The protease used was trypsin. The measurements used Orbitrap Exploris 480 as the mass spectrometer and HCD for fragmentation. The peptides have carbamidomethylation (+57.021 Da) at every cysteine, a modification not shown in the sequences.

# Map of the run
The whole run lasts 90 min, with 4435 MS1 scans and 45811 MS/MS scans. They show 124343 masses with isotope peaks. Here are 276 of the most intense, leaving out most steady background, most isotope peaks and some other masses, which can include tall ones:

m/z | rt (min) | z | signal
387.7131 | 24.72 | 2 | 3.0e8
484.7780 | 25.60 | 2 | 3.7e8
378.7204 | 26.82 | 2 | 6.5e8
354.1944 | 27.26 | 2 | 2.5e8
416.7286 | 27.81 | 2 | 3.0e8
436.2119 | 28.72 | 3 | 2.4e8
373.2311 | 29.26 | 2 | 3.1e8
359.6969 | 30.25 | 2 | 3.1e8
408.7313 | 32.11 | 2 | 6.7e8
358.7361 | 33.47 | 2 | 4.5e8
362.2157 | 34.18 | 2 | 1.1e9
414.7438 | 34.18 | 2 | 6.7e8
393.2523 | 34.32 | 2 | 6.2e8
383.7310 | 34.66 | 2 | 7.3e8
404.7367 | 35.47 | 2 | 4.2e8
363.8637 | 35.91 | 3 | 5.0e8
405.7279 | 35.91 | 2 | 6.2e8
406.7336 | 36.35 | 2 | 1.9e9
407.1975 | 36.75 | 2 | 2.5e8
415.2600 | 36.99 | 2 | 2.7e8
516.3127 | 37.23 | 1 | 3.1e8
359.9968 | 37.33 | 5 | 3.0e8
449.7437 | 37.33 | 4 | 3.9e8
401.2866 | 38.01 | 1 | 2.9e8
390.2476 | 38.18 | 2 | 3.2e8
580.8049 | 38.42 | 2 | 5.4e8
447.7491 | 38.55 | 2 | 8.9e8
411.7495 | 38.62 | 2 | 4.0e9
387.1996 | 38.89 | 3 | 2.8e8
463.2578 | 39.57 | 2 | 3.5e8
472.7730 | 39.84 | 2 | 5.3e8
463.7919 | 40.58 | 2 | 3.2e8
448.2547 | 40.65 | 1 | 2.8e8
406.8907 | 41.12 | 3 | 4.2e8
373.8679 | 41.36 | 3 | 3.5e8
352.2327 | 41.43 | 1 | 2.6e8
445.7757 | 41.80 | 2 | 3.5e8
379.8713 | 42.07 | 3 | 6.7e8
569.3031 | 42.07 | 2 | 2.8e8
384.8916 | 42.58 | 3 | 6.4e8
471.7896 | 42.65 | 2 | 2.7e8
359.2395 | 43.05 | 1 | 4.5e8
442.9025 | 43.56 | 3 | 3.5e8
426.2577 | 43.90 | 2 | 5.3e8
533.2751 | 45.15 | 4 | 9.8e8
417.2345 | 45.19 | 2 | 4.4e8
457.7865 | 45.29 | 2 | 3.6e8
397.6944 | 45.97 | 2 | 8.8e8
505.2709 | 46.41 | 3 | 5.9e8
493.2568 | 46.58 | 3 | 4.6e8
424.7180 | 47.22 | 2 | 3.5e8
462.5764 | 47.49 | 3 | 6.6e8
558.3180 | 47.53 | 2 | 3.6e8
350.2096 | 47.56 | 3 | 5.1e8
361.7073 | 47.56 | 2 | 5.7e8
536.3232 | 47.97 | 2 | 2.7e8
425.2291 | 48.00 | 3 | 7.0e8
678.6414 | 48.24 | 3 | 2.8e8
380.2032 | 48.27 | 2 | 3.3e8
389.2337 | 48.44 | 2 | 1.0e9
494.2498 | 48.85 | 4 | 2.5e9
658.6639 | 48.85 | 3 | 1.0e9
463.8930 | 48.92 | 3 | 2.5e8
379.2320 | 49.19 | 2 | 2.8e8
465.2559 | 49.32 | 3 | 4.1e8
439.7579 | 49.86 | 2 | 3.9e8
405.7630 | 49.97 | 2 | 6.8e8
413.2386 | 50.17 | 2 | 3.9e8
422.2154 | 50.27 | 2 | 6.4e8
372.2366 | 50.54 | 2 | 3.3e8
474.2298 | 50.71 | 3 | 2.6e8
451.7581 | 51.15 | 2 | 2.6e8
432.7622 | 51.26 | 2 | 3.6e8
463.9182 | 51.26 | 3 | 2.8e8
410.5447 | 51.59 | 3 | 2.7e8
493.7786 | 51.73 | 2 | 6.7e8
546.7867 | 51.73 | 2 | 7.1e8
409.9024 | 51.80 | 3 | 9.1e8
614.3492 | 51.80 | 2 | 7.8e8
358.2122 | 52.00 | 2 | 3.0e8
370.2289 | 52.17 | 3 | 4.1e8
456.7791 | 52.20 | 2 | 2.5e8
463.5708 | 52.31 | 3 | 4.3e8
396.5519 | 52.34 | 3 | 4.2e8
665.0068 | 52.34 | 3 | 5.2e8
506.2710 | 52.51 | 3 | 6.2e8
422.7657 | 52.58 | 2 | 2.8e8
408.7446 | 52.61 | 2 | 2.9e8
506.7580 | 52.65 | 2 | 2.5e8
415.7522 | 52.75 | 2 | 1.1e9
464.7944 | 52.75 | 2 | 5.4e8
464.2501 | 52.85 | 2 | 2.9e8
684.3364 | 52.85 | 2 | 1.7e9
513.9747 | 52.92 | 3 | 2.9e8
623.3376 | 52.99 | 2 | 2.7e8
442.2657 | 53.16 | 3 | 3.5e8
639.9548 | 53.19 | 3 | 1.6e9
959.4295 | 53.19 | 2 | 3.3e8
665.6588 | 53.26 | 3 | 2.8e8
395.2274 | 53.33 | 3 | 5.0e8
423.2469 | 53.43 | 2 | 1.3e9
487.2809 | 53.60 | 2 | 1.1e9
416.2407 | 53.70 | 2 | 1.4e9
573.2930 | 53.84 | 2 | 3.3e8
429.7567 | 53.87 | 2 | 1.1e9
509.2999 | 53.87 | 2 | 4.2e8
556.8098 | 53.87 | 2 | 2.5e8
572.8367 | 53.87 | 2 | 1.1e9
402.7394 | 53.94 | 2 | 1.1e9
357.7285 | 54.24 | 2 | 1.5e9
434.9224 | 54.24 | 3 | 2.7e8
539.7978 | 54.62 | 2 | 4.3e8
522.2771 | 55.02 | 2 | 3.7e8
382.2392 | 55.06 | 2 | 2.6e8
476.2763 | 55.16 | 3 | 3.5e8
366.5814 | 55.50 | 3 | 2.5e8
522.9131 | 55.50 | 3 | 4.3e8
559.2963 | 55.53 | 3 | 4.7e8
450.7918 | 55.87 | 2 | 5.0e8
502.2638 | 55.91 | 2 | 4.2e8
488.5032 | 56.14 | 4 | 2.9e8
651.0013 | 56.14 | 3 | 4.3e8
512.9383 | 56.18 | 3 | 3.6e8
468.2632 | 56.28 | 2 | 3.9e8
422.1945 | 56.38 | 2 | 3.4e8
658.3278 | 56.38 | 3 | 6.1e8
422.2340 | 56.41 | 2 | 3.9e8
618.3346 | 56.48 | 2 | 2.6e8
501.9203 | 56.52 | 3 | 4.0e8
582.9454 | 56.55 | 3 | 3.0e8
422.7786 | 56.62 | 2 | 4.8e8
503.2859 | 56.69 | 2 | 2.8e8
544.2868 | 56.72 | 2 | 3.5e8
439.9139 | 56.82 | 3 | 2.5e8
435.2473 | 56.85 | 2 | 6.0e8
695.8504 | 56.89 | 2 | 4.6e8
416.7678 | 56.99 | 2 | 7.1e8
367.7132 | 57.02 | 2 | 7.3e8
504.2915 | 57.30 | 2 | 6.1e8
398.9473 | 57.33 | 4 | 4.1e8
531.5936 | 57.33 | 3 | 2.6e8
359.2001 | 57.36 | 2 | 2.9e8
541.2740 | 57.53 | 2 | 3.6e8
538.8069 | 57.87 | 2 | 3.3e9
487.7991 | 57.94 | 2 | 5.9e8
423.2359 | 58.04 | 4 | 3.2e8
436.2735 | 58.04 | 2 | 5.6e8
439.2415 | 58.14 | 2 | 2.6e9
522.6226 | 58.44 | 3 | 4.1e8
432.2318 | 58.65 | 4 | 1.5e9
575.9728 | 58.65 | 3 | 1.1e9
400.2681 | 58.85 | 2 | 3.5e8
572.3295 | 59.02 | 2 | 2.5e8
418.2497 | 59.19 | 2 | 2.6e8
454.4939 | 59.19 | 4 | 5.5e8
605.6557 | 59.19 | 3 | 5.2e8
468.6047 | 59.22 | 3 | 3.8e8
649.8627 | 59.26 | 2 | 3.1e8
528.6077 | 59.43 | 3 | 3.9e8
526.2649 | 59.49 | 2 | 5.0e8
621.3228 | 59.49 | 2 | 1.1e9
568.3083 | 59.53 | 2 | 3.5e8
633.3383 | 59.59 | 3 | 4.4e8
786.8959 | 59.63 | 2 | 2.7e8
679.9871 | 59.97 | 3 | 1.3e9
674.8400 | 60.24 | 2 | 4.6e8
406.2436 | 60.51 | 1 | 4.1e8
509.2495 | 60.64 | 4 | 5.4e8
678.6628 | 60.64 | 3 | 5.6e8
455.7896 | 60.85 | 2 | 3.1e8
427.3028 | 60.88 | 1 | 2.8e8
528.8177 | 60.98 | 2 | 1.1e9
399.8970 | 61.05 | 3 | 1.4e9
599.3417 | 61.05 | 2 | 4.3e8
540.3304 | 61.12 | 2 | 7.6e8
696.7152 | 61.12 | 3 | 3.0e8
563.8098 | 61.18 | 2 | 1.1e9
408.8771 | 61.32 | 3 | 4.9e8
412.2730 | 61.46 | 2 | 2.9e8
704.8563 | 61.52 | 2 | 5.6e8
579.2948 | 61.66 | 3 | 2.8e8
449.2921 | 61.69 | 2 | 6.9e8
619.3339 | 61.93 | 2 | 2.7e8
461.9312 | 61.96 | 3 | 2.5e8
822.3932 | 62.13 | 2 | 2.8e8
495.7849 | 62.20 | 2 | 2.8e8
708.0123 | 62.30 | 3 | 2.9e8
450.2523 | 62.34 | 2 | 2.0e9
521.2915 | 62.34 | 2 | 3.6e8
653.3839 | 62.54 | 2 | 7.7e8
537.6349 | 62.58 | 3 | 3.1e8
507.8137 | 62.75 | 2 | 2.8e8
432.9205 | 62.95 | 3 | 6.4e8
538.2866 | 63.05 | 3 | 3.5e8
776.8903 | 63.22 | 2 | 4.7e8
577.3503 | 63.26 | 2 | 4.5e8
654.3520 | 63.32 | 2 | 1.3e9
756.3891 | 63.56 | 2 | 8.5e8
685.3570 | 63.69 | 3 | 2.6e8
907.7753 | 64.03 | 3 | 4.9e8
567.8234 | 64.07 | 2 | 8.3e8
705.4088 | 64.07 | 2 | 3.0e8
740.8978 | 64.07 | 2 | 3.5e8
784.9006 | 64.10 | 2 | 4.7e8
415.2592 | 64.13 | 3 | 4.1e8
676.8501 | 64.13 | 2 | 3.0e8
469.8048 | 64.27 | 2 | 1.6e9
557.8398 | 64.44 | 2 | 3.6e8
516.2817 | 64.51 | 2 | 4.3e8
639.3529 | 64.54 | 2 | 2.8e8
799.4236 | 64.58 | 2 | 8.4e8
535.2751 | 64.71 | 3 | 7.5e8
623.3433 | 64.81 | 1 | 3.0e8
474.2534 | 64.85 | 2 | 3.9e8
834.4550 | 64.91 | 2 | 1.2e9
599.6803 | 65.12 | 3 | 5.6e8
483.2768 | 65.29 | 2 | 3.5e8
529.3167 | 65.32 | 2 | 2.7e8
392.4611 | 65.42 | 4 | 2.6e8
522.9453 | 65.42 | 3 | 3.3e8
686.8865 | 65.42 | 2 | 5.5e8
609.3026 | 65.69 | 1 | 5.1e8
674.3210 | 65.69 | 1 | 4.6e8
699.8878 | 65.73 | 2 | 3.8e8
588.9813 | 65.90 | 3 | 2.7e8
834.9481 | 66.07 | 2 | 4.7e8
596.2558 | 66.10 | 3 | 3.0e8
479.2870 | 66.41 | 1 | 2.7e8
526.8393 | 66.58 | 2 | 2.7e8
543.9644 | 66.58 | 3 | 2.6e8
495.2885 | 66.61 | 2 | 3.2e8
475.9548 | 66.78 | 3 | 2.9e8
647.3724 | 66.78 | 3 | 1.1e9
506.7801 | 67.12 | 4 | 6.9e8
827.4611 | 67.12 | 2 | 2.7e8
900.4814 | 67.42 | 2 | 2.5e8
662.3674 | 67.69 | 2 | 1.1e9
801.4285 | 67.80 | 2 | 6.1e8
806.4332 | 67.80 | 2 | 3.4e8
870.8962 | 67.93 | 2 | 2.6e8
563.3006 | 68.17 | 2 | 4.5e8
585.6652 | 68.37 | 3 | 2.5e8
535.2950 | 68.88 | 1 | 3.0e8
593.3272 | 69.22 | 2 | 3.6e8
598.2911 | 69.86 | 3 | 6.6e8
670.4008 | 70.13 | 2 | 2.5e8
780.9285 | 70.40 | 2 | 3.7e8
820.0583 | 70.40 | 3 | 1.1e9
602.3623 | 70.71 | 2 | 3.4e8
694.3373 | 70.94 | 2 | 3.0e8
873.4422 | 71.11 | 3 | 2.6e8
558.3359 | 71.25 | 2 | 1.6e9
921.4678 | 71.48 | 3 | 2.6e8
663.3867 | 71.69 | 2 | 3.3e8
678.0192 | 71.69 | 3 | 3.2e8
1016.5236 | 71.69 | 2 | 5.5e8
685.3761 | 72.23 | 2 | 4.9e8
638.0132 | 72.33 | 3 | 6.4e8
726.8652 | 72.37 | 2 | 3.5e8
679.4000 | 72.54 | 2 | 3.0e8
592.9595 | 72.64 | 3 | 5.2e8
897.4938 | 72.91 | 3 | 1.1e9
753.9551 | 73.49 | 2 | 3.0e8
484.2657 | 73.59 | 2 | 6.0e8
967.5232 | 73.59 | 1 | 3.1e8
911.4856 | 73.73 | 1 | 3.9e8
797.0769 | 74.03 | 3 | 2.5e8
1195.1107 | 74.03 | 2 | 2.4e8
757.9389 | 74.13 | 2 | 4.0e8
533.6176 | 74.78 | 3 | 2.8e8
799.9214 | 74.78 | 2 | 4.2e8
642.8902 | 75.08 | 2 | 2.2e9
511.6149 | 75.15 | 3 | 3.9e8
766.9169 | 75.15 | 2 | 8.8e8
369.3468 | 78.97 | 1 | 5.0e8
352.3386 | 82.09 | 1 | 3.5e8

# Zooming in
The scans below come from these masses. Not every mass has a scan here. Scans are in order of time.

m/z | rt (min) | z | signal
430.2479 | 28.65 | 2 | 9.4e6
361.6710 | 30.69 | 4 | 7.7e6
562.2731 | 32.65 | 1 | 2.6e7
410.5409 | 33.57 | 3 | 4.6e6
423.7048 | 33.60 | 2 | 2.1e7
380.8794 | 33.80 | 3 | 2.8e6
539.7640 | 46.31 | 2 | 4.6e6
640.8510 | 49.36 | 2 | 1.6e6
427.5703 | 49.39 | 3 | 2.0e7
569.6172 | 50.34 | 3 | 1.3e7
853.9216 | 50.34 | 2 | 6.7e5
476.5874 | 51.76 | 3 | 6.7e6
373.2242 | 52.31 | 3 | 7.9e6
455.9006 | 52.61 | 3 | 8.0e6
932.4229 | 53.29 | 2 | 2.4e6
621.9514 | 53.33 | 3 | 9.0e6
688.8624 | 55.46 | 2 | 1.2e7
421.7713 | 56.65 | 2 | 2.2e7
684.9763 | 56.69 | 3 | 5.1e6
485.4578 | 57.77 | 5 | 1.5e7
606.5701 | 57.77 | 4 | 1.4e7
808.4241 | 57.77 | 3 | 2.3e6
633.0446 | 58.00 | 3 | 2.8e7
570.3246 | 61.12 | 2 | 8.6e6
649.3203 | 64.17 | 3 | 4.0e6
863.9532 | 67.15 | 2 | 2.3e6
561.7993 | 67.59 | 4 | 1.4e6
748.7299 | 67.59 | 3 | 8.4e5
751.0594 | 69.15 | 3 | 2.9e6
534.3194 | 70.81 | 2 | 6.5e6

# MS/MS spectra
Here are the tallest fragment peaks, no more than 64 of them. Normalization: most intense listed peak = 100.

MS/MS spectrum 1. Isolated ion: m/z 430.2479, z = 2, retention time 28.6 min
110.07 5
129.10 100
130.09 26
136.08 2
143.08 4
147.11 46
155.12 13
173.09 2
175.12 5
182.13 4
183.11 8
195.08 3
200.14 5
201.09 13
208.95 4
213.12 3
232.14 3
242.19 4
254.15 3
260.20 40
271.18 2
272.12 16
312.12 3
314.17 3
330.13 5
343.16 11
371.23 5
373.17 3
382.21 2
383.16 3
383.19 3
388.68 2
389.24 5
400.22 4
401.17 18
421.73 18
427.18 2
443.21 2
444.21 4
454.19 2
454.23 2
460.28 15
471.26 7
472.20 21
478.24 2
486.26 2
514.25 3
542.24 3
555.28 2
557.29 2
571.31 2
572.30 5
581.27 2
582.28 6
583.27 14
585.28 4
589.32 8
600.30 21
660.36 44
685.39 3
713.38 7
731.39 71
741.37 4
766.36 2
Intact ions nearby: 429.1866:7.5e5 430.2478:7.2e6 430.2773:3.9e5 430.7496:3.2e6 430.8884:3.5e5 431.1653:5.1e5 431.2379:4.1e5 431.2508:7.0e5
Interpretation: KAAEAEIK - high
Fragment assignments: 147.11 = y1, 260.20 = y2, 389.24 = y3, 460.28 = y4, 589.32 = y5, 660.36 = y6, 731.39 = y7, 200.14 = b2, 271.18 = b3, 400.22 = b4, 471.26 = b5, 600.30 = b6, 713.38 = b7, 129.10 = y1-H2O, 130.09 = y1-NH3, 242.19 = y2-H2O, 371.23 = y3-H2O, 571.31 = y5-H2O, 182.13 = b2-H2O, 183.11 = b2-NH3, 254.15 = b3-NH3, 382.21 = b4-H2O, 383.19 = b4-NH3, 454.23 = b5-NH3, 583.27 = b6-NH3, 572.30 = a6, 685.39 = a7, 421.73 = p-NH3 2+, 143.08 = AA internal, 173.09 = AE-CO internal, 201.09 = AE internal, 272.12 = AAE internal, 312.12 = EAE-H2O internal, 314.17 = AEI internal, 330.13 = EAE internal, 343.16 = AAEA internal, 401.17 = AEAE internal, 443.21 = EAEI internal

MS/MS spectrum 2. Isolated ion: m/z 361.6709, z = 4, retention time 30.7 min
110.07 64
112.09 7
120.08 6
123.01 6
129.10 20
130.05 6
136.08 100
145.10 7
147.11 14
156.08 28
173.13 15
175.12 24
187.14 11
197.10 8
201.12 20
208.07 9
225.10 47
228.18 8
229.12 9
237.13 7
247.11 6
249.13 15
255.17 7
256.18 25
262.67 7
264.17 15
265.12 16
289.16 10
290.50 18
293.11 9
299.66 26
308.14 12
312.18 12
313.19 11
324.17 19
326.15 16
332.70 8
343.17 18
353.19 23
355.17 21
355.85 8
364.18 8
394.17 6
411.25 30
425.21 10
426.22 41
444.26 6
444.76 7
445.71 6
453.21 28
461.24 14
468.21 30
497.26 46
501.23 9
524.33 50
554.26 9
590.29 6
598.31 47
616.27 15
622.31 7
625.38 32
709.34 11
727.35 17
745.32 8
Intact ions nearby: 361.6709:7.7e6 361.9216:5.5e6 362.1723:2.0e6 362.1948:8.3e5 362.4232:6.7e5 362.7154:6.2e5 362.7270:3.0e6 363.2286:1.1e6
Interpretation: unknown

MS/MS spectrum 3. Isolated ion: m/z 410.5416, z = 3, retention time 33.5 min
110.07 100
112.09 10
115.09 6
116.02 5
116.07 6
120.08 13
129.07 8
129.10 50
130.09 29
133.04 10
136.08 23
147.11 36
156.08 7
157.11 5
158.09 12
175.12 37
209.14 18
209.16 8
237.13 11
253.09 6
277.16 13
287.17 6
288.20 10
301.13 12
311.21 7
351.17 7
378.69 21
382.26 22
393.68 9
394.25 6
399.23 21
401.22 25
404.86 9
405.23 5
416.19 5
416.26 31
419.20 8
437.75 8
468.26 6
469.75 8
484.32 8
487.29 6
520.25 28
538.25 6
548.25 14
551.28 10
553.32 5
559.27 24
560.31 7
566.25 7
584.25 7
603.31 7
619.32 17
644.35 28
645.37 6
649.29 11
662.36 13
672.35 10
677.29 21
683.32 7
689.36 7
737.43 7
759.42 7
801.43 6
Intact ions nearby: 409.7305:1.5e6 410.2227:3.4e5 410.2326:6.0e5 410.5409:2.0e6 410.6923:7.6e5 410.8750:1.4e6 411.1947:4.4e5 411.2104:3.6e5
Interpretation: FRDEEHQLR - fairly high
Fragment assignments: 175.12 = y1, 288.20 = y2, 416.26 = y3, 553.32 = y4, 277.16 = y4 2+, 419.20 = b3, 548.25 = b4, 677.29 = b5, 157.11 = y1-H2O, 158.09 = y1-NH3, 399.23 = y3-NH3, 520.25 = a4, 649.29 = a5, 404.86 = p-NH3 3+, 110.07 = H immonium, 112.09 = R-NH3 immonium, 120.08 = F immonium

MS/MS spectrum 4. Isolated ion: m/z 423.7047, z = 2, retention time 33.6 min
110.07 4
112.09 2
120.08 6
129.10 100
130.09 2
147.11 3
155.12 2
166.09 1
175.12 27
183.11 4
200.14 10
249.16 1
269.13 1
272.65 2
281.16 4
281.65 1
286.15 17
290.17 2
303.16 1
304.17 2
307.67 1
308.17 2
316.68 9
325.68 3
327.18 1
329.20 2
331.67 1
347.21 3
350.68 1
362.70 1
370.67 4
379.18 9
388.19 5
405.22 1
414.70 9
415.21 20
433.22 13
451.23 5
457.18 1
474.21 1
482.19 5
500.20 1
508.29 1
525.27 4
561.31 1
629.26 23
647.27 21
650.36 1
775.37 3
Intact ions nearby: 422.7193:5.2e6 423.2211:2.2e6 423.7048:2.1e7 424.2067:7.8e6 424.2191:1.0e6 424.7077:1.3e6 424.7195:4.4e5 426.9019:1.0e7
Interpretation: unknown

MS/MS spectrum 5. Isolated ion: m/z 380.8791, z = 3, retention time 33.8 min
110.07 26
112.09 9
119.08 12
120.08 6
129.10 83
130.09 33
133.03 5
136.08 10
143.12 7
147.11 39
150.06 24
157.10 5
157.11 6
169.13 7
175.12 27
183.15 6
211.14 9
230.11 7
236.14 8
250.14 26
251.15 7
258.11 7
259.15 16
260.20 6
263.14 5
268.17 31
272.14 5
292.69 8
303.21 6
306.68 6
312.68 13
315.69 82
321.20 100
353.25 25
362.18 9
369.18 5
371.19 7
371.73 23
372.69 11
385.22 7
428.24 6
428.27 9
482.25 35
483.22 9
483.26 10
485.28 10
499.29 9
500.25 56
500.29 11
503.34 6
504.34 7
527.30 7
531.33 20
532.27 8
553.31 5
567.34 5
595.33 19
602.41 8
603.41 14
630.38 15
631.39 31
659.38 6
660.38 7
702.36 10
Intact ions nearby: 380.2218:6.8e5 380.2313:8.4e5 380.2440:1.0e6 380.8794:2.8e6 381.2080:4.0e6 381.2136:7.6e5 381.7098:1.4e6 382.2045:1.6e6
Interpretation: RDLDPVNRR - medium
Fragment assignments: 175.12 = y1, 321.20 = y5 2+, 272.14 = b2, 385.22 = b3, 500.25 = b4, 157.11 = y1-H2O, 428.24 = y3-NH3, 527.30 = y4-NH3, 312.68 = y5-NH3 2+, 483.22 = b4-NH3, 112.09 = R-NH3 immonium

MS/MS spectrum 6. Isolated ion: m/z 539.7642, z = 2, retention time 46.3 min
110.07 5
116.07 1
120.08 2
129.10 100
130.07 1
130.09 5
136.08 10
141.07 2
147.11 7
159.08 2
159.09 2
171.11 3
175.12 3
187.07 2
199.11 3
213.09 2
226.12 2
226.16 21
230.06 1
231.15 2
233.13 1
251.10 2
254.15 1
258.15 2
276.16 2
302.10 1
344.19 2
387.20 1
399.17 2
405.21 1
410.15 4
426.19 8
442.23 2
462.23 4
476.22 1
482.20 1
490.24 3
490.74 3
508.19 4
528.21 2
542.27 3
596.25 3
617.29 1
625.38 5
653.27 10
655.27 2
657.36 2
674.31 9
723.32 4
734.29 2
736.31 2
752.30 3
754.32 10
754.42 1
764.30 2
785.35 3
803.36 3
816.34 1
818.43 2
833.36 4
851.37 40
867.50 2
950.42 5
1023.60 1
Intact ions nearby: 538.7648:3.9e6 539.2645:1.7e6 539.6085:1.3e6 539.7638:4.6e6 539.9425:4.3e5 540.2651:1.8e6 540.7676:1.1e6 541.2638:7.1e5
Interpretation: KENM(ox)GVQEK - low
Fragment assignments: 147.11 = y1, 276.16 = y2, 950.42 = y8, 258.15 = b2, 129.10 = y1-H2O, 130.09 = y1-NH3, 344.19 = a3

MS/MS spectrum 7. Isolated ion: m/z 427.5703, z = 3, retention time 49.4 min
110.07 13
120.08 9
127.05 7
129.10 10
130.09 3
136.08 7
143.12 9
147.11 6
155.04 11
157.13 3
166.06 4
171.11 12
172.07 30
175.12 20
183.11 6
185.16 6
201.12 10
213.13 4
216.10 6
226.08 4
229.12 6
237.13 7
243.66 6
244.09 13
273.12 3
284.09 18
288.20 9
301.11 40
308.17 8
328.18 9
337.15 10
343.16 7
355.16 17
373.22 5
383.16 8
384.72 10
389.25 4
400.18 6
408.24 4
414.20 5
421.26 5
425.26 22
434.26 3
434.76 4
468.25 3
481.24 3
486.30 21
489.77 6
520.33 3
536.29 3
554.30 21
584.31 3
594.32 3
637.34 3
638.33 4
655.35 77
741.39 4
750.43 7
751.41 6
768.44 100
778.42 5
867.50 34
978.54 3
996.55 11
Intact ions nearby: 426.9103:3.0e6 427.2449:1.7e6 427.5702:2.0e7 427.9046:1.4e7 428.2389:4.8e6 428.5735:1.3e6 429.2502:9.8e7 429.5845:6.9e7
Interpretation: IGNEVLTEHIR - high
Fragment assignments: 175.12 = y1, 288.20 = y2, 425.26 = y3, 213.13 = y3 2+, 554.30 = y4, 655.35 = y5, 328.18 = y5 2+, 768.44 = y6, 384.72 = y6 2+, 867.50 = y7, 434.26 = y7 2+, 996.55 = y8, 584.31 = y10 2+, 171.11 = b2, 414.20 = b4, 408.24 = y3-NH3, 536.29 = y4-H2O, 637.34 = y5-H2O, 638.33 = y5-NH3, 750.43 = y6-H2O, 751.41 = y6-NH3, 978.54 = y8-H2O, 489.77 = y8-H2O 2+, 143.12 = a2, 172.07 = GN internal, 201.12 = EV-CO internal, 216.10 = NE-CO internal, 226.08 = NE-H2O internal, 229.12 = EV internal, 244.09 = NE internal, 301.11 = GNE internal, 343.16 = NEV internal, 400.18 = GNEV internal, 481.24 = LTEH internal, 110.07 = H immonium, 434.76 = y7 2+ M+1

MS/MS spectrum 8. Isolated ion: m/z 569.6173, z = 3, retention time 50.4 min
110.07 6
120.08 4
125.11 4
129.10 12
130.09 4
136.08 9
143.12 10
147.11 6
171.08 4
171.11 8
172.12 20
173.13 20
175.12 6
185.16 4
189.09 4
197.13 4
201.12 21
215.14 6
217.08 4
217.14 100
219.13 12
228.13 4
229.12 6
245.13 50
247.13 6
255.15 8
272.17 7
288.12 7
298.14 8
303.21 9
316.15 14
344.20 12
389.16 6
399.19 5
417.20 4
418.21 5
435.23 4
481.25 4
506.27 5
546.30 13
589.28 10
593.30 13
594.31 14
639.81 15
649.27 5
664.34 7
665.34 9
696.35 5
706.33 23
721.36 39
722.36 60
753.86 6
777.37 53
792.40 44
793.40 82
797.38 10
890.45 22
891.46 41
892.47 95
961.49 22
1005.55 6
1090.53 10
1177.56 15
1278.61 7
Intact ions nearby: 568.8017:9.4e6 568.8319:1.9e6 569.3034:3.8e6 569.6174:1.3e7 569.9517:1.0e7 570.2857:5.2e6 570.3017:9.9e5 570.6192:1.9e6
Interpretation: LSDLTSEAIACGADRK - high
Fragment assignments: 147.11 = y1, 303.21 = y2, 546.30 = y5, 706.33 = y6, 777.37 = y7, 890.45 = y8, 961.49 = y9, 481.25 = y9 2+, 1090.53 = y10, 1177.56 = y11, 589.28 = y11 2+, 1278.61 = y12, 639.81 = y12 2+, 696.35 = y13 2+, 753.86 = y14 2+, 797.38 = y15 2+, 201.12 = b2, 316.15 = b3, 129.10 = y1-H2O, 130.09 = y1-NH3, 298.14 = b3-H2O, 173.13 = a2, 288.12 = SEA internal, 417.20 = SDLT internal
Apparently also in the isolation window: MIVAGASAYPR, charge 2, m/z 568.30; its peaks: 175.12 = y1, 245.13 = b2, 272.17 = y2, 344.20 = b3, 435.23 = y3, 506.27 = y4, 593.30 = y5, 664.34 = y6, 721.36 = y7, 792.40 = y8, 891.46 = y9

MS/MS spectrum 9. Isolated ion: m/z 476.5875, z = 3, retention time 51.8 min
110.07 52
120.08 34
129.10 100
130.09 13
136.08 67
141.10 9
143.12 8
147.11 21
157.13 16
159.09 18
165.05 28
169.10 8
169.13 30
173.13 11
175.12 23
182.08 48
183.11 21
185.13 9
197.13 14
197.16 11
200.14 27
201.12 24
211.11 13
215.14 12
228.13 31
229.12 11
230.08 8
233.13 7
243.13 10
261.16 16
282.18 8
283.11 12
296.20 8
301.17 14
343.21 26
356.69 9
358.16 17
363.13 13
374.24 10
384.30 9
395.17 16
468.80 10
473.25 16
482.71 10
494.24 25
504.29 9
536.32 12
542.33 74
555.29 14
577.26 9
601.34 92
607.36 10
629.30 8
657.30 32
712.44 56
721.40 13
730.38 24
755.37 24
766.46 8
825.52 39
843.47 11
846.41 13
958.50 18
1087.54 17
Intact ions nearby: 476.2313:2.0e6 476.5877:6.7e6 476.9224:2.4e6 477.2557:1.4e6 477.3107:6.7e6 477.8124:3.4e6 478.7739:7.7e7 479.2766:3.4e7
Interpretation: LNIEDIEPSNRK - high
Fragment assignments: 147.11 = y1, 504.29 = y4, 601.34 = y5, 301.17 = y5 2+, 730.38 = y6, 843.47 = y7, 958.50 = y8, 1087.54 = y9, 228.13 = b2, 129.10 = y1-H2O, 130.09 = y1-NH3, 356.69 = y6-H2O 2+, 211.11 = b2-NH3, 200.14 = a2, 358.16 = IED internal
Apparently also in the isolation window: KLGIPAIGGK, charge 2, m/z 477.31; its peaks: 261.16 = y3, 374.24 = y4, 542.33 = y6, 712.44 = y8, 825.52 = y9

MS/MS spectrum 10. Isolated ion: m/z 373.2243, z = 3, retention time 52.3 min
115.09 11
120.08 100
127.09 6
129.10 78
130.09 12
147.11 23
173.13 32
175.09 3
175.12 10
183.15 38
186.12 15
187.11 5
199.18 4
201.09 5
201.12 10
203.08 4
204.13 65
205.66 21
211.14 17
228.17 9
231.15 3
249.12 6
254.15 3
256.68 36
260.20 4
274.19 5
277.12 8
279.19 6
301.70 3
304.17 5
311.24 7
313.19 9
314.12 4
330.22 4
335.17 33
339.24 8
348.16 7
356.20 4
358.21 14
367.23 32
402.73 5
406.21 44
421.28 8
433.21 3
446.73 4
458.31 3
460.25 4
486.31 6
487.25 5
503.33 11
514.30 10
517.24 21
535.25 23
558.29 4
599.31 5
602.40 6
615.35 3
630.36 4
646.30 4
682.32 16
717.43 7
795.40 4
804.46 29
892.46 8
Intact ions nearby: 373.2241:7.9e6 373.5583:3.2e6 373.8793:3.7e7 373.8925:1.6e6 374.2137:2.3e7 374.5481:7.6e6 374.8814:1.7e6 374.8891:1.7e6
Interpretation: ISLSDVSIKR - fairly high
Fragment assignments: 175.12 = y1, 503.33 = y4, 602.40 = y5, 301.70 = y5 2+, 717.43 = y6, 804.46 = y7, 402.73 = y7 2+, 201.12 = b2, 486.31 = y4-NH3, 173.13 = a2
Apparently also in the isolation window: VKPIFEAMGK, charge 3, m/z 373.88; its peaks: 147.11 = y1, 204.13 = y2, 228.17 = b2, 335.17 = y3, 406.21 = y4, 535.25 = y5, 682.32 = y6, 795.40 = y7, 892.46 = y8

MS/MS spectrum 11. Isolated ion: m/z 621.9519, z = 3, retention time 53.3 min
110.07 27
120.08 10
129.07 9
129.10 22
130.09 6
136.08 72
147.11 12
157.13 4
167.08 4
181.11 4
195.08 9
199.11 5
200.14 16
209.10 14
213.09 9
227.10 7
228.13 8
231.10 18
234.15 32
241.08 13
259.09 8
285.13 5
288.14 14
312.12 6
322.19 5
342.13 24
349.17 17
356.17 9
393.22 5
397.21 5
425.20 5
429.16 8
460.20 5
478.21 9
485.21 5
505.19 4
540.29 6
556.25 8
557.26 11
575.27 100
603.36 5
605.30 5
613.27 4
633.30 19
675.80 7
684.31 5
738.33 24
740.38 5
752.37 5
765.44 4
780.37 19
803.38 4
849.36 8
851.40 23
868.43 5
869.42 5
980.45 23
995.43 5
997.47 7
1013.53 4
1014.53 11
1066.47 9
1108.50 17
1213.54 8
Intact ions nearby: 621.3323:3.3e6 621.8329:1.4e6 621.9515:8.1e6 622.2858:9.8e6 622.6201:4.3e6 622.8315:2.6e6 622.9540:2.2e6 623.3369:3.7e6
Interpretation: EEALAHFAEQYPEDSK - high
Fragment assignments: 147.11 = y1, 234.15 = y2, 349.17 = y3, 478.21 = y4, 575.27 = y5, 288.14 = y5 2+, 738.33 = y6, 995.43 = y8, 1066.47 = y9, 1213.54 = y10, 675.80 = y11 2+, 803.38 = y14 2+, 259.09 = b2, 869.42 = b8, 129.10 = y1-H2O, 130.09 = y1-NH3, 460.20 = y4-H2O, 557.26 = y5-H2O, 849.36 = y7-NH3, 241.08 = b2-H2O, 312.12 = b3-H2O, 425.20 = b4-H2O, 633.30 = b6-H2O, 780.37 = b7-H2O, 851.40 = b8-H2O, 980.45 = b9-H2O, 1108.50 = b10-H2O, 231.10 = a2, 181.11 = AH-CO internal, 199.11 = PE-CO internal, 209.10 = AH internal, 227.10 = PE internal, 285.13 = HF internal, 322.19 = LAH internal, 342.13 = PED internal, 356.17 = AHF internal, 393.22 = ALAH internal, 429.16 = PEDS internal, 485.21 = HFAE internal, 505.19 = YPED internal, 110.07 = H immonium, 120.08 = F immonium, 136.08 = Y immonium

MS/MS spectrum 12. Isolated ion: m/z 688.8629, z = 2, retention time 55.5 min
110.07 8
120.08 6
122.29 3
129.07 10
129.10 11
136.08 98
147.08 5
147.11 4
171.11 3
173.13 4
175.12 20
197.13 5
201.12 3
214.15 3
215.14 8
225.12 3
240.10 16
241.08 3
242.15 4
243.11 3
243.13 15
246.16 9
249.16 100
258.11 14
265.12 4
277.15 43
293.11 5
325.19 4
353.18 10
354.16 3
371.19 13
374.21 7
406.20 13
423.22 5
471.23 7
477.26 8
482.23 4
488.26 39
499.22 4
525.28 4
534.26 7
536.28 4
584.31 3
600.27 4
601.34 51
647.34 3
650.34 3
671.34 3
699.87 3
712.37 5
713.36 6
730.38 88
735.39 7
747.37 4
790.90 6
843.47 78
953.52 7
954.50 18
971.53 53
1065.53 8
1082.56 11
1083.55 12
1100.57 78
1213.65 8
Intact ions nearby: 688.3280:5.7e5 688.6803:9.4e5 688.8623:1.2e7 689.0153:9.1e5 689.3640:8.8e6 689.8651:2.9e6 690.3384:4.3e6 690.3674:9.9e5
Interpretation: YLEQLEINQAR - high
Fragment assignments: 175.12 = y1, 246.16 = y2, 374.21 = y3, 488.26 = y4, 601.34 = y5, 730.38 = y6, 843.47 = y7, 971.53 = y8, 1100.57 = y9, 1213.65 = y10, 277.15 = b2, 406.20 = b3, 534.26 = b4, 647.34 = b5, 471.23 = y4-NH3, 584.31 = y5-NH3, 712.37 = y6-H2O, 713.36 = y6-NH3, 953.52 = y8-H2O, 954.50 = y8-NH3, 477.26 = y8-H2O 2+, 1082.56 = y9-H2O, 1083.55 = y9-NH3, 249.16 = a2, 214.15 = QL-CO internal, 215.14 = LE-CO internal, 225.12 = LE-H2O internal, 240.10 = EQ-H2O internal, 242.15 = QL internal, 243.11 = NQ internal, 243.13 = LE internal, 258.11 = EQ internal, 353.18 = LEQ-H2O internal, 371.19 = LEQ internal, 136.08 = Y immonium

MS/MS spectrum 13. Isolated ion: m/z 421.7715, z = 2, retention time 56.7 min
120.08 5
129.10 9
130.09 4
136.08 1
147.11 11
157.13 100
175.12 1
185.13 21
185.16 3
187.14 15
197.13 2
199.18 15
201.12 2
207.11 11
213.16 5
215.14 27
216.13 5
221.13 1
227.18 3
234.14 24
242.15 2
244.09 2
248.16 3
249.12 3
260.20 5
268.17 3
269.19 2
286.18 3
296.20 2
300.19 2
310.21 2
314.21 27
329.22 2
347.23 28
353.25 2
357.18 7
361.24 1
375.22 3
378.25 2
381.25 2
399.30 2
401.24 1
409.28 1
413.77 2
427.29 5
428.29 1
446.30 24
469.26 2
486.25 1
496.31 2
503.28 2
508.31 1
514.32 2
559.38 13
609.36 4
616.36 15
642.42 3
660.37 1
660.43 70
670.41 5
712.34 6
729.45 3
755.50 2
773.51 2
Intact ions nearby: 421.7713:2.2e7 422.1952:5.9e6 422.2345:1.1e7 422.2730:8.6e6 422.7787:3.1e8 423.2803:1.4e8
Interpretation: LILQDLK - fairly high
Fragment assignments: 147.11 = y1, 260.20 = y2, 375.22 = y3, 503.28 = y4, 616.36 = y5, 729.45 = y6, 227.18 = b2, 129.10 = y1-H2O, 130.09 = y1-NH3, 486.25 = y4-NH3, 199.18 = a2

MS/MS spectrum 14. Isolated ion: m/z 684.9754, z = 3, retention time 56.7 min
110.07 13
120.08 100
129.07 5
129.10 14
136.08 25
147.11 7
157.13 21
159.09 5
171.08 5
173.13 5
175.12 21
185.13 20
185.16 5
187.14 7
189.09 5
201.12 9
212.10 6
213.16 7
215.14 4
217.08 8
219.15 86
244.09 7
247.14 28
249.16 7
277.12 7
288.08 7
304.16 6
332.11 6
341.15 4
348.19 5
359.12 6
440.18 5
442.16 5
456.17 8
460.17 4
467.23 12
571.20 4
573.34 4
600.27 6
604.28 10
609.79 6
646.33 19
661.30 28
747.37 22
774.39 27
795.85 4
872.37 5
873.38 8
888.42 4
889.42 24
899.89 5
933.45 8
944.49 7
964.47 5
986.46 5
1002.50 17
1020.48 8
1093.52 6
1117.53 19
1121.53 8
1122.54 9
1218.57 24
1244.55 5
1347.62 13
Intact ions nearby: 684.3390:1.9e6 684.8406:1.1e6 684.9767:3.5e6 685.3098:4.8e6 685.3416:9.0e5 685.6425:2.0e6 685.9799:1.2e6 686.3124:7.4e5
Interpretation: FVTDDGAETDLDLGHYER - high
Fragment assignments: 175.12 = y1, 304.16 = y2, 467.23 = y3, 604.28 = y4, 661.30 = y5, 774.39 = y6, 889.42 = y7, 1002.50 = y8, 1117.53 = y9, 1218.57 = y10, 609.79 = y10 2+, 1347.62 = y11, 795.85 = y14 2+, 247.14 = b2, 348.19 = b3, 219.15 = a2, 129.07 = GA internal, 173.13 = VT-CO internal, 189.09 = TD-CO internal, 201.12 = VT internal, 217.08 = TD internal, 244.09 = DGA internal, 288.08 = DDG internal, 332.11 = TDD internal, 359.12 = DDGA internal, 110.07 = H immonium, 120.08 = F immonium, 136.08 = Y immonium

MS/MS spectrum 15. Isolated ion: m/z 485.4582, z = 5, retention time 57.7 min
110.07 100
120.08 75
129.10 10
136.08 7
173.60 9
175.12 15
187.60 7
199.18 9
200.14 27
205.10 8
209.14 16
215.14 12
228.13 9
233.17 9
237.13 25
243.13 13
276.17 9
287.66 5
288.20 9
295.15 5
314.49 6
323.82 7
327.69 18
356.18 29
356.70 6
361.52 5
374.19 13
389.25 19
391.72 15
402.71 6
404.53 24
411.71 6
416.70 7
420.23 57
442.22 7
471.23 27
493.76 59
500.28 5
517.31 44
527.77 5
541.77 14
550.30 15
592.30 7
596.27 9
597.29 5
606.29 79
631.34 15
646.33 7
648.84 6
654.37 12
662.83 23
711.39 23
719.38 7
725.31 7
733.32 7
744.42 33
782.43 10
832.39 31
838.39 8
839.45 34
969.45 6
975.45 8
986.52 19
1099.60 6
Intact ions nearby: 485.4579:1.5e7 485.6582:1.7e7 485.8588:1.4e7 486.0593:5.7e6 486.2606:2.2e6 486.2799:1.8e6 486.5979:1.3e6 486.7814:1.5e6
Interpretation: HVHLSEEHIEILFGAGHQLTR - high
Fragment assignments: 175.12 = y1, 276.17 = y2, 389.25 = y3, 517.31 = y4, 654.37 = y5, 327.69 = y5 2+, 711.39 = y6, 782.43 = y7, 391.72 = y7 2+, 839.45 = y8, 420.23 = y8 2+, 986.52 = y9, 493.76 = y9 2+, 1099.60 = y10, 550.30 = y10 2+, 646.33 = y17 3+, 237.13 = b2, 374.19 = b3, 187.60 = b3 2+, 287.66 = b5 2+, 832.39 = b7, 416.70 = b7 2+, 969.45 = b8, 323.82 = b8 3+, 541.77 = b9 2+, 361.52 = b9 3+, 606.29 = b10 2+, 404.53 = b10 3+, 662.83 = b11 2+, 442.22 = b11 3+, 719.38 = b12 2+, 500.28 = y4-NH3, 411.71 = y8-NH3 2+, 356.18 = b3-H2O, 597.29 = b10-H2O 2+, 209.14 = a2, 205.10 = FG internal, 215.14 = LT internal, 243.13 = IE internal, 110.07 = H immonium, 120.08 = F immonium

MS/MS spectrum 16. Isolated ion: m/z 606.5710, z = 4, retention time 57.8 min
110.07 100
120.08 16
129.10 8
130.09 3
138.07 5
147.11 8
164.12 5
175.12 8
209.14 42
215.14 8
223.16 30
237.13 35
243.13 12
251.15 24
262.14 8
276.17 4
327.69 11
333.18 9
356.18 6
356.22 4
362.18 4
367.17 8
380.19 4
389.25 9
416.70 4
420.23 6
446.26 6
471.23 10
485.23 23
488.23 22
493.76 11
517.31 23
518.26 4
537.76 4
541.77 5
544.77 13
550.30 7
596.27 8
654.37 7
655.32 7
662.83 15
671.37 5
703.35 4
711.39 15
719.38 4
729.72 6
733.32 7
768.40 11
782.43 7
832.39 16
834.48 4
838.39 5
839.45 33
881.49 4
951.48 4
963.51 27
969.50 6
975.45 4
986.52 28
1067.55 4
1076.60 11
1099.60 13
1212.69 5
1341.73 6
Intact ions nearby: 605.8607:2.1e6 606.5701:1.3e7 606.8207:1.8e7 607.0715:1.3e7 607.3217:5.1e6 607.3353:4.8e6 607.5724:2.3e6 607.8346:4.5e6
Same neutral mass as scan 15, in a different charge state and at about the same time. The peaks in common include that scan's y6, y7, y8, y8 2+, y9, y9 2+, y10 and y10 2+.
Interpretation: HVHLSEEHIEILFGAGHQLTR - high
Fragment assignments: 175.12 = y1, 276.17 = y2, 389.25 = y3, 517.31 = y4, 654.37 = y5, 327.69 = y5 2+, 711.39 = y6, 782.43 = y7, 839.45 = y8, 420.23 = y8 2+, 986.52 = y9, 493.76 = y9 2+, 1099.60 = y10, 550.30 = y10 2+, 1212.69 = y11, 1341.73 = y12, 671.37 = y12 2+, 729.72 = y19 3+, 237.13 = b2, 703.35 = b6, 832.39 = b7, 416.70 = b7 2+, 485.23 = b8 2+, 541.77 = b9 2+, 662.83 = b11 2+, 719.38 = b12 2+, 969.50 = y9-NH3, 356.18 = b3-H2O, 209.14 = a2, 215.14 = LT internal, 243.13 = IE internal, 356.22 = IEI internal, 110.07 = H immonium, 120.08 = F immonium
Apparently also in the isolation window: HIEFQILADK, charge 2, m/z 607.34; its peaks: 147.11 = y1, 251.15 = b2, 262.14 = y2, 333.18 = y3, 380.19 = b3, 446.26 = y4, 655.32 = b5, 768.40 = b6, 834.48 = y7, 881.49 = b7, 963.51 = y8, 1067.55 = b9, 1076.60 = y9

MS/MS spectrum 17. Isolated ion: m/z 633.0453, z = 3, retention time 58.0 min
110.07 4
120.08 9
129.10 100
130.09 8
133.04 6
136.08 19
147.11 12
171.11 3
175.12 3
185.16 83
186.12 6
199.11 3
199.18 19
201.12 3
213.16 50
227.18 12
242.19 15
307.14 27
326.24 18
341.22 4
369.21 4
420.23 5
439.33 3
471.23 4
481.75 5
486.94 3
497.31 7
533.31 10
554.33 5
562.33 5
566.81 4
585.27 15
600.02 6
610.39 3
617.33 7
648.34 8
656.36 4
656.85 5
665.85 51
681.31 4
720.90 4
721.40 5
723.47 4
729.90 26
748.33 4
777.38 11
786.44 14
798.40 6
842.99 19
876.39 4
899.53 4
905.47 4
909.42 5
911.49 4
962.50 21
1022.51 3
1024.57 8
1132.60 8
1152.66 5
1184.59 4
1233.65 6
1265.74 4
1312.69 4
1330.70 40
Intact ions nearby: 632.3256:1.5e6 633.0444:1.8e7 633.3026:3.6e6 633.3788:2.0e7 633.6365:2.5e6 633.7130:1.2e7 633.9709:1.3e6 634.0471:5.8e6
Interpretation: none found

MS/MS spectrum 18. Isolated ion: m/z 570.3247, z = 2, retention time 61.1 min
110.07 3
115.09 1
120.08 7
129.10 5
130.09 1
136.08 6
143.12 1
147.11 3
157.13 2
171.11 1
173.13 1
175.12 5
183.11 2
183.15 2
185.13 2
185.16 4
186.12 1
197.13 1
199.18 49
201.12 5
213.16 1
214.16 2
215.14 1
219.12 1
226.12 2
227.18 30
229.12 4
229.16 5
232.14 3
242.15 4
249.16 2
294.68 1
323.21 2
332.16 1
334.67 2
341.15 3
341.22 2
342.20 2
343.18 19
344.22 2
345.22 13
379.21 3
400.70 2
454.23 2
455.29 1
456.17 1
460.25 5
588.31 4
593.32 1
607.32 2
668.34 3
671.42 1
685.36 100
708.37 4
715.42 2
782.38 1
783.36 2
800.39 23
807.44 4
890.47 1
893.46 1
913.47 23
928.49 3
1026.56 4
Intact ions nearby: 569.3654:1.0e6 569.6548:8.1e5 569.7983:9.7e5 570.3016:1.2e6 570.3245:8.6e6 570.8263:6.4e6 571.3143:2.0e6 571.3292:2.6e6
Interpretation: LLIDPQDIGR - high
Fragment assignments: 175.12 = y1, 232.14 = y2, 345.22 = y3, 460.25 = y4, 588.31 = y5, 685.36 = y6, 343.18 = y6 2+, 800.39 = y7, 400.70 = y7 2+, 913.47 = y8, 1026.56 = y9, 227.18 = b2, 455.29 = b4, 668.34 = y6-NH3, 334.67 = y6-NH3 2+, 782.38 = y7-H2O, 783.36 = y7-NH3, 199.18 = a2, 143.12 = IG-CO internal, 171.11 = IG internal, 201.12 = ID-CO internal, 226.12 = PQ internal, 229.12 = ID internal, 341.15 = DPQ internal, 342.20 = LID internal, 454.23 = IDPQ internal, 456.17 = DPQD internal

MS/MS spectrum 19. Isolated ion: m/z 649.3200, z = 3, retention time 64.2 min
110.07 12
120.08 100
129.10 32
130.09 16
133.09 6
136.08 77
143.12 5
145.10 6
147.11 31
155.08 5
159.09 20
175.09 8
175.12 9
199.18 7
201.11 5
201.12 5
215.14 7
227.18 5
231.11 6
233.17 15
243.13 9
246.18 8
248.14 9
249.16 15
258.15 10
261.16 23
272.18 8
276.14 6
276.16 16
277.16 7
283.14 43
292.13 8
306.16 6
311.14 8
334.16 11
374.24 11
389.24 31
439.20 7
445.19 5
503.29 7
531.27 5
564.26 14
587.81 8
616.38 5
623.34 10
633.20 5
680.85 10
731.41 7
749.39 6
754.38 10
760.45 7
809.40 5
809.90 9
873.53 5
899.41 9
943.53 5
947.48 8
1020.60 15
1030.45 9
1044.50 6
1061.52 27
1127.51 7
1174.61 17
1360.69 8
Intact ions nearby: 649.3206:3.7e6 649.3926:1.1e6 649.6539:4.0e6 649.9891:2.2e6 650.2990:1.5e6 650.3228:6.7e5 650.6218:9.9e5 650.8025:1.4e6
Interpretation: FYQFWINTDDRDVVK - high
Fragment assignments: 147.11 = y1, 246.18 = y2, 616.38 = y5, 731.41 = y6, 947.48 = y8, 1061.52 = y9, 531.27 = y9 2+, 1174.61 = y10, 587.81 = y10 2+, 1360.69 = y11, 680.85 = y11 2+, 754.38 = y12 2+, 311.14 = b2, 439.20 = b3, 129.10 = y1-H2O, 130.09 = y1-NH3, 1044.50 = y9-NH3, 809.40 = y13-H2O 2+, 809.90 = y13-NH3 2+, 283.14 = a2, 248.14 = QF-CO internal, 276.14 = QF internal, 292.13 = YQ internal, 306.16 = FW-CO internal, 334.16 = FW internal, 120.08 = F immonium, 136.08 = Y immonium, 159.09 = W immonium

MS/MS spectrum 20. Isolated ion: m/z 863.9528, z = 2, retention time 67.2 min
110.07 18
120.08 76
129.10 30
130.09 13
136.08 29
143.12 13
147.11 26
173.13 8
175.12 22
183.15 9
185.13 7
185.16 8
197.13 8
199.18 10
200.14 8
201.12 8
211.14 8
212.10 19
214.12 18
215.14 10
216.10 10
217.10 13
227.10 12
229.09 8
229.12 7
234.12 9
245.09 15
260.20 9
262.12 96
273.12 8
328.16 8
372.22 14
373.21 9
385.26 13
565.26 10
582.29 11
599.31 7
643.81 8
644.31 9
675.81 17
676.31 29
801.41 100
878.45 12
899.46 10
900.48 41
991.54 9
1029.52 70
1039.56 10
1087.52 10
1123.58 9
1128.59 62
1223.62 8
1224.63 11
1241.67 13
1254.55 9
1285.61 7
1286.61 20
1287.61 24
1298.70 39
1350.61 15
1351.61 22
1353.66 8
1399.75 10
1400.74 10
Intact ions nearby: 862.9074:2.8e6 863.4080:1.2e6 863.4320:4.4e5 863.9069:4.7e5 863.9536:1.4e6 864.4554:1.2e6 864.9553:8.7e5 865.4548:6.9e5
Interpretation: VNNTGLVEVPMGMPLR - high
Fragment assignments: 175.12 = y1, 385.26 = y3, 801.41 = y7, 900.48 = y8, 1029.52 = y9, 1128.59 = y10, 1241.67 = y11, 1298.70 = y12, 1399.75 = y13, 214.12 = b2, 328.16 = b3, 599.31 = b6, 582.29 = b6-NH3, 273.12 = NTG internal

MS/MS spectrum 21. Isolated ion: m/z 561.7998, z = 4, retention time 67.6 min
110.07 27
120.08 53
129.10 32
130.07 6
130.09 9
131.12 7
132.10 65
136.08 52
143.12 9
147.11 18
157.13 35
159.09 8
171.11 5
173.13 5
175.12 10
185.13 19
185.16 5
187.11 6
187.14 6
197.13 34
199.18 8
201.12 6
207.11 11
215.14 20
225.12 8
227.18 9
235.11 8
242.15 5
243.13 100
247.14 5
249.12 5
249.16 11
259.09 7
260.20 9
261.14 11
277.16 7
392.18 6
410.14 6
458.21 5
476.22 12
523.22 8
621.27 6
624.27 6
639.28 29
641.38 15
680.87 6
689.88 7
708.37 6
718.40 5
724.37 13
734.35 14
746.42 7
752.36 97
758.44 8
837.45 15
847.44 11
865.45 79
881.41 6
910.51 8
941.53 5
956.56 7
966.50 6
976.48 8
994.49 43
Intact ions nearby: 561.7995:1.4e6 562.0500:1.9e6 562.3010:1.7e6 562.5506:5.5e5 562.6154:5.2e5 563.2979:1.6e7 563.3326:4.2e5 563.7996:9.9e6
Interpretation: ALEEFYIEGVHTTIPFHLK - fairly high
Fragment assignments: 147.11 = y1, 260.20 = y2, 641.38 = y5, 956.56 = y8, 689.88 = y12 2+, 746.42 = y13 2+, 185.13 = b2, 129.10 = y1-H2O, 130.09 = y1-NH3, 680.87 = y12-H2O 2+, 157.13 = a2, 110.07 = H immonium, 120.08 = F immonium, 136.08 = Y immonium

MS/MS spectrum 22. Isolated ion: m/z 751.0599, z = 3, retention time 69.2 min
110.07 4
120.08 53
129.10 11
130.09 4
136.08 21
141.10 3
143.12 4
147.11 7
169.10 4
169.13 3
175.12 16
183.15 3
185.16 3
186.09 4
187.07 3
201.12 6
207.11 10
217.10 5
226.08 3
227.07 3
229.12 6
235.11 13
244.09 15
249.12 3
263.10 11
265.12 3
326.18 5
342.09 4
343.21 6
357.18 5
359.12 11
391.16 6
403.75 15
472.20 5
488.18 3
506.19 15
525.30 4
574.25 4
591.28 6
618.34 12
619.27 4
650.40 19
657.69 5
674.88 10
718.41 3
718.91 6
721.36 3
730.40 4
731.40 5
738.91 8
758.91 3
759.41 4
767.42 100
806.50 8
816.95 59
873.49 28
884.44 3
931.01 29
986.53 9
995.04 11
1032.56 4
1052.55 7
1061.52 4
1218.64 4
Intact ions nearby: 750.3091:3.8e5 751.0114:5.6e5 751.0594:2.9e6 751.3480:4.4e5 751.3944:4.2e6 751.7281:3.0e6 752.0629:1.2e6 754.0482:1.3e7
Interpretation: FDQDLVGQLWQDRPPIPAR - high
Fragment assignments: 175.12 = y1, 343.21 = y3, 650.40 = y6, 806.50 = y7, 403.75 = y7 2+, 525.30 = y9 2+, 618.34 = y10 2+, 674.88 = y11 2+, 738.91 = y12 2+, 767.42 = y13 2+, 816.95 = y14 2+, 873.49 = y15 2+, 931.01 = y16 2+, 995.04 = y17 2+, 1052.55 = y18 2+, 263.10 = b2, 391.16 = b3, 506.19 = b4, 619.27 = b5, 326.18 = y3-NH3, 1032.56 = y9-NH3, 1218.64 = y10-NH3, 758.91 = y13-NH3 2+, 986.53 = y17-NH3 2+, 488.18 = b4-H2O, 235.11 = a2, 591.28 = a5, 141.10 = PA-CO internal, 169.10 = PA internal, 186.09 = GQ internal, 201.12 = DL-CO internal, 229.12 = DL internal, 244.09 = DQ internal, 357.18 = QDL internal, 359.12 = DQD internal, 472.20 = DQDL internal, 120.08 = F immonium, 759.41 = y13-NH3 2+ M+1

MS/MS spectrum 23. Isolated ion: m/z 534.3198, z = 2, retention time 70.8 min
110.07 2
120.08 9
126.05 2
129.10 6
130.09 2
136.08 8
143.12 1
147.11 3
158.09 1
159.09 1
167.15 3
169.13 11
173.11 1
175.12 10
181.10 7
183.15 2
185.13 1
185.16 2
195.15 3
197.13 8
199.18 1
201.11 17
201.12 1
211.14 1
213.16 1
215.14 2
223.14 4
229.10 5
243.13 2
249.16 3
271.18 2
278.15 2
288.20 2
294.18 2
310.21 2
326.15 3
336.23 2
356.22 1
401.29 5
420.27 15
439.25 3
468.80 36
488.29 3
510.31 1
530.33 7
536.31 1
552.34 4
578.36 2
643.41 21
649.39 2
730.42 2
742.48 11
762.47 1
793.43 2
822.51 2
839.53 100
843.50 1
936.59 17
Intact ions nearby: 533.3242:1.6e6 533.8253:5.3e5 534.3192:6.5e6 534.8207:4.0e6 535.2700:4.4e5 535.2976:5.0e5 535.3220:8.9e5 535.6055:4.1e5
Interpretation: MPPVLELIR - high
Fragment assignments: 175.12 = y1, 288.20 = y2, 401.29 = y3, 530.33 = y4, 643.41 = y5, 742.48 = y6, 839.53 = y7, 420.27 = y7 2+, 936.59 = y8, 468.80 = y8 2+, 229.10 = b2, 326.15 = b3, 158.09 = y1-NH3, 271.18 = y2-NH3, 822.51 = y7-NH3, 201.11 = a2, 169.13 = PV-CO internal, 185.16 = VL-CO internal, 197.13 = PV internal, 213.16 = VL internal, 215.14 = LE-CO internal, 243.13 = LE internal, 294.18 = PPV internal, 310.21 = PVL internal, 356.22 = LEL internal, 439.25 = PVLE internal, 536.31 = PPVLE internal, 552.34 = PVLEL internal, 649.39 = PPVLEL internal

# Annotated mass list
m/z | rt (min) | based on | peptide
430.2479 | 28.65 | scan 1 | KAAEAEIK
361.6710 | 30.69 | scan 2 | no label
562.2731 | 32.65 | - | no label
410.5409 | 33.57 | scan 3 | FRDEEHQLR
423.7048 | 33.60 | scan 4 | no label
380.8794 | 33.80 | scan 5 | RDLDPVNRR (uncertain)
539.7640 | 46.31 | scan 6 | KENM(ox)GVQEK (uncertain)
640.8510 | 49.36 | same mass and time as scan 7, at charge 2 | IGNEVLTEHIR
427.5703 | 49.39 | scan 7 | IGNEVLTEHIR
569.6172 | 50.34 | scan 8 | LSDLTSEAIACGADRK
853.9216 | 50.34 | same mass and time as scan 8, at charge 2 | LSDLTSEAIACGADRK
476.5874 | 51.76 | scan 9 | LNIEDIEPSNRK
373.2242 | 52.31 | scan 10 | ISLSDVSIKR
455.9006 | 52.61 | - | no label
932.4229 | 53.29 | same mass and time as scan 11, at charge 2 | EEALAHFAEQYPEDSK
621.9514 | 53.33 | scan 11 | EEALAHFAEQYPEDSK
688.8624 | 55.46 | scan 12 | YLEQLEINQAR
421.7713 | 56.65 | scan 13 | LILQDLK
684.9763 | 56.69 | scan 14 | FVTDDGAETDLDLGHYER
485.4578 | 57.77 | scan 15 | HVHLSEEHIEILFGAGHQLTR
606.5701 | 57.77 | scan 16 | HVHLSEEHIEILFGAGHQLTR
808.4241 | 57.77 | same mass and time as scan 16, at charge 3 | HVHLSEEHIEILFGAGHQLTR
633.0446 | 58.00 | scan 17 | no label
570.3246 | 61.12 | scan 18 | LLIDPQDIGR
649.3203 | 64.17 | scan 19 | FYQFWINTDDRDVVK
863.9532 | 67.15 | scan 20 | VNNTGLVEVPMGMPLR
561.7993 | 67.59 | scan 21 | ALEEFYIEGVHTTIPFHLK
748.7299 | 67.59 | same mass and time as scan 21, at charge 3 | ALEEFYIEGVHTTIPFHLK
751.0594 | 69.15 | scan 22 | FDQDLVGQLWQDRPPIPAR
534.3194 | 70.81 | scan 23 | MPPVLELIR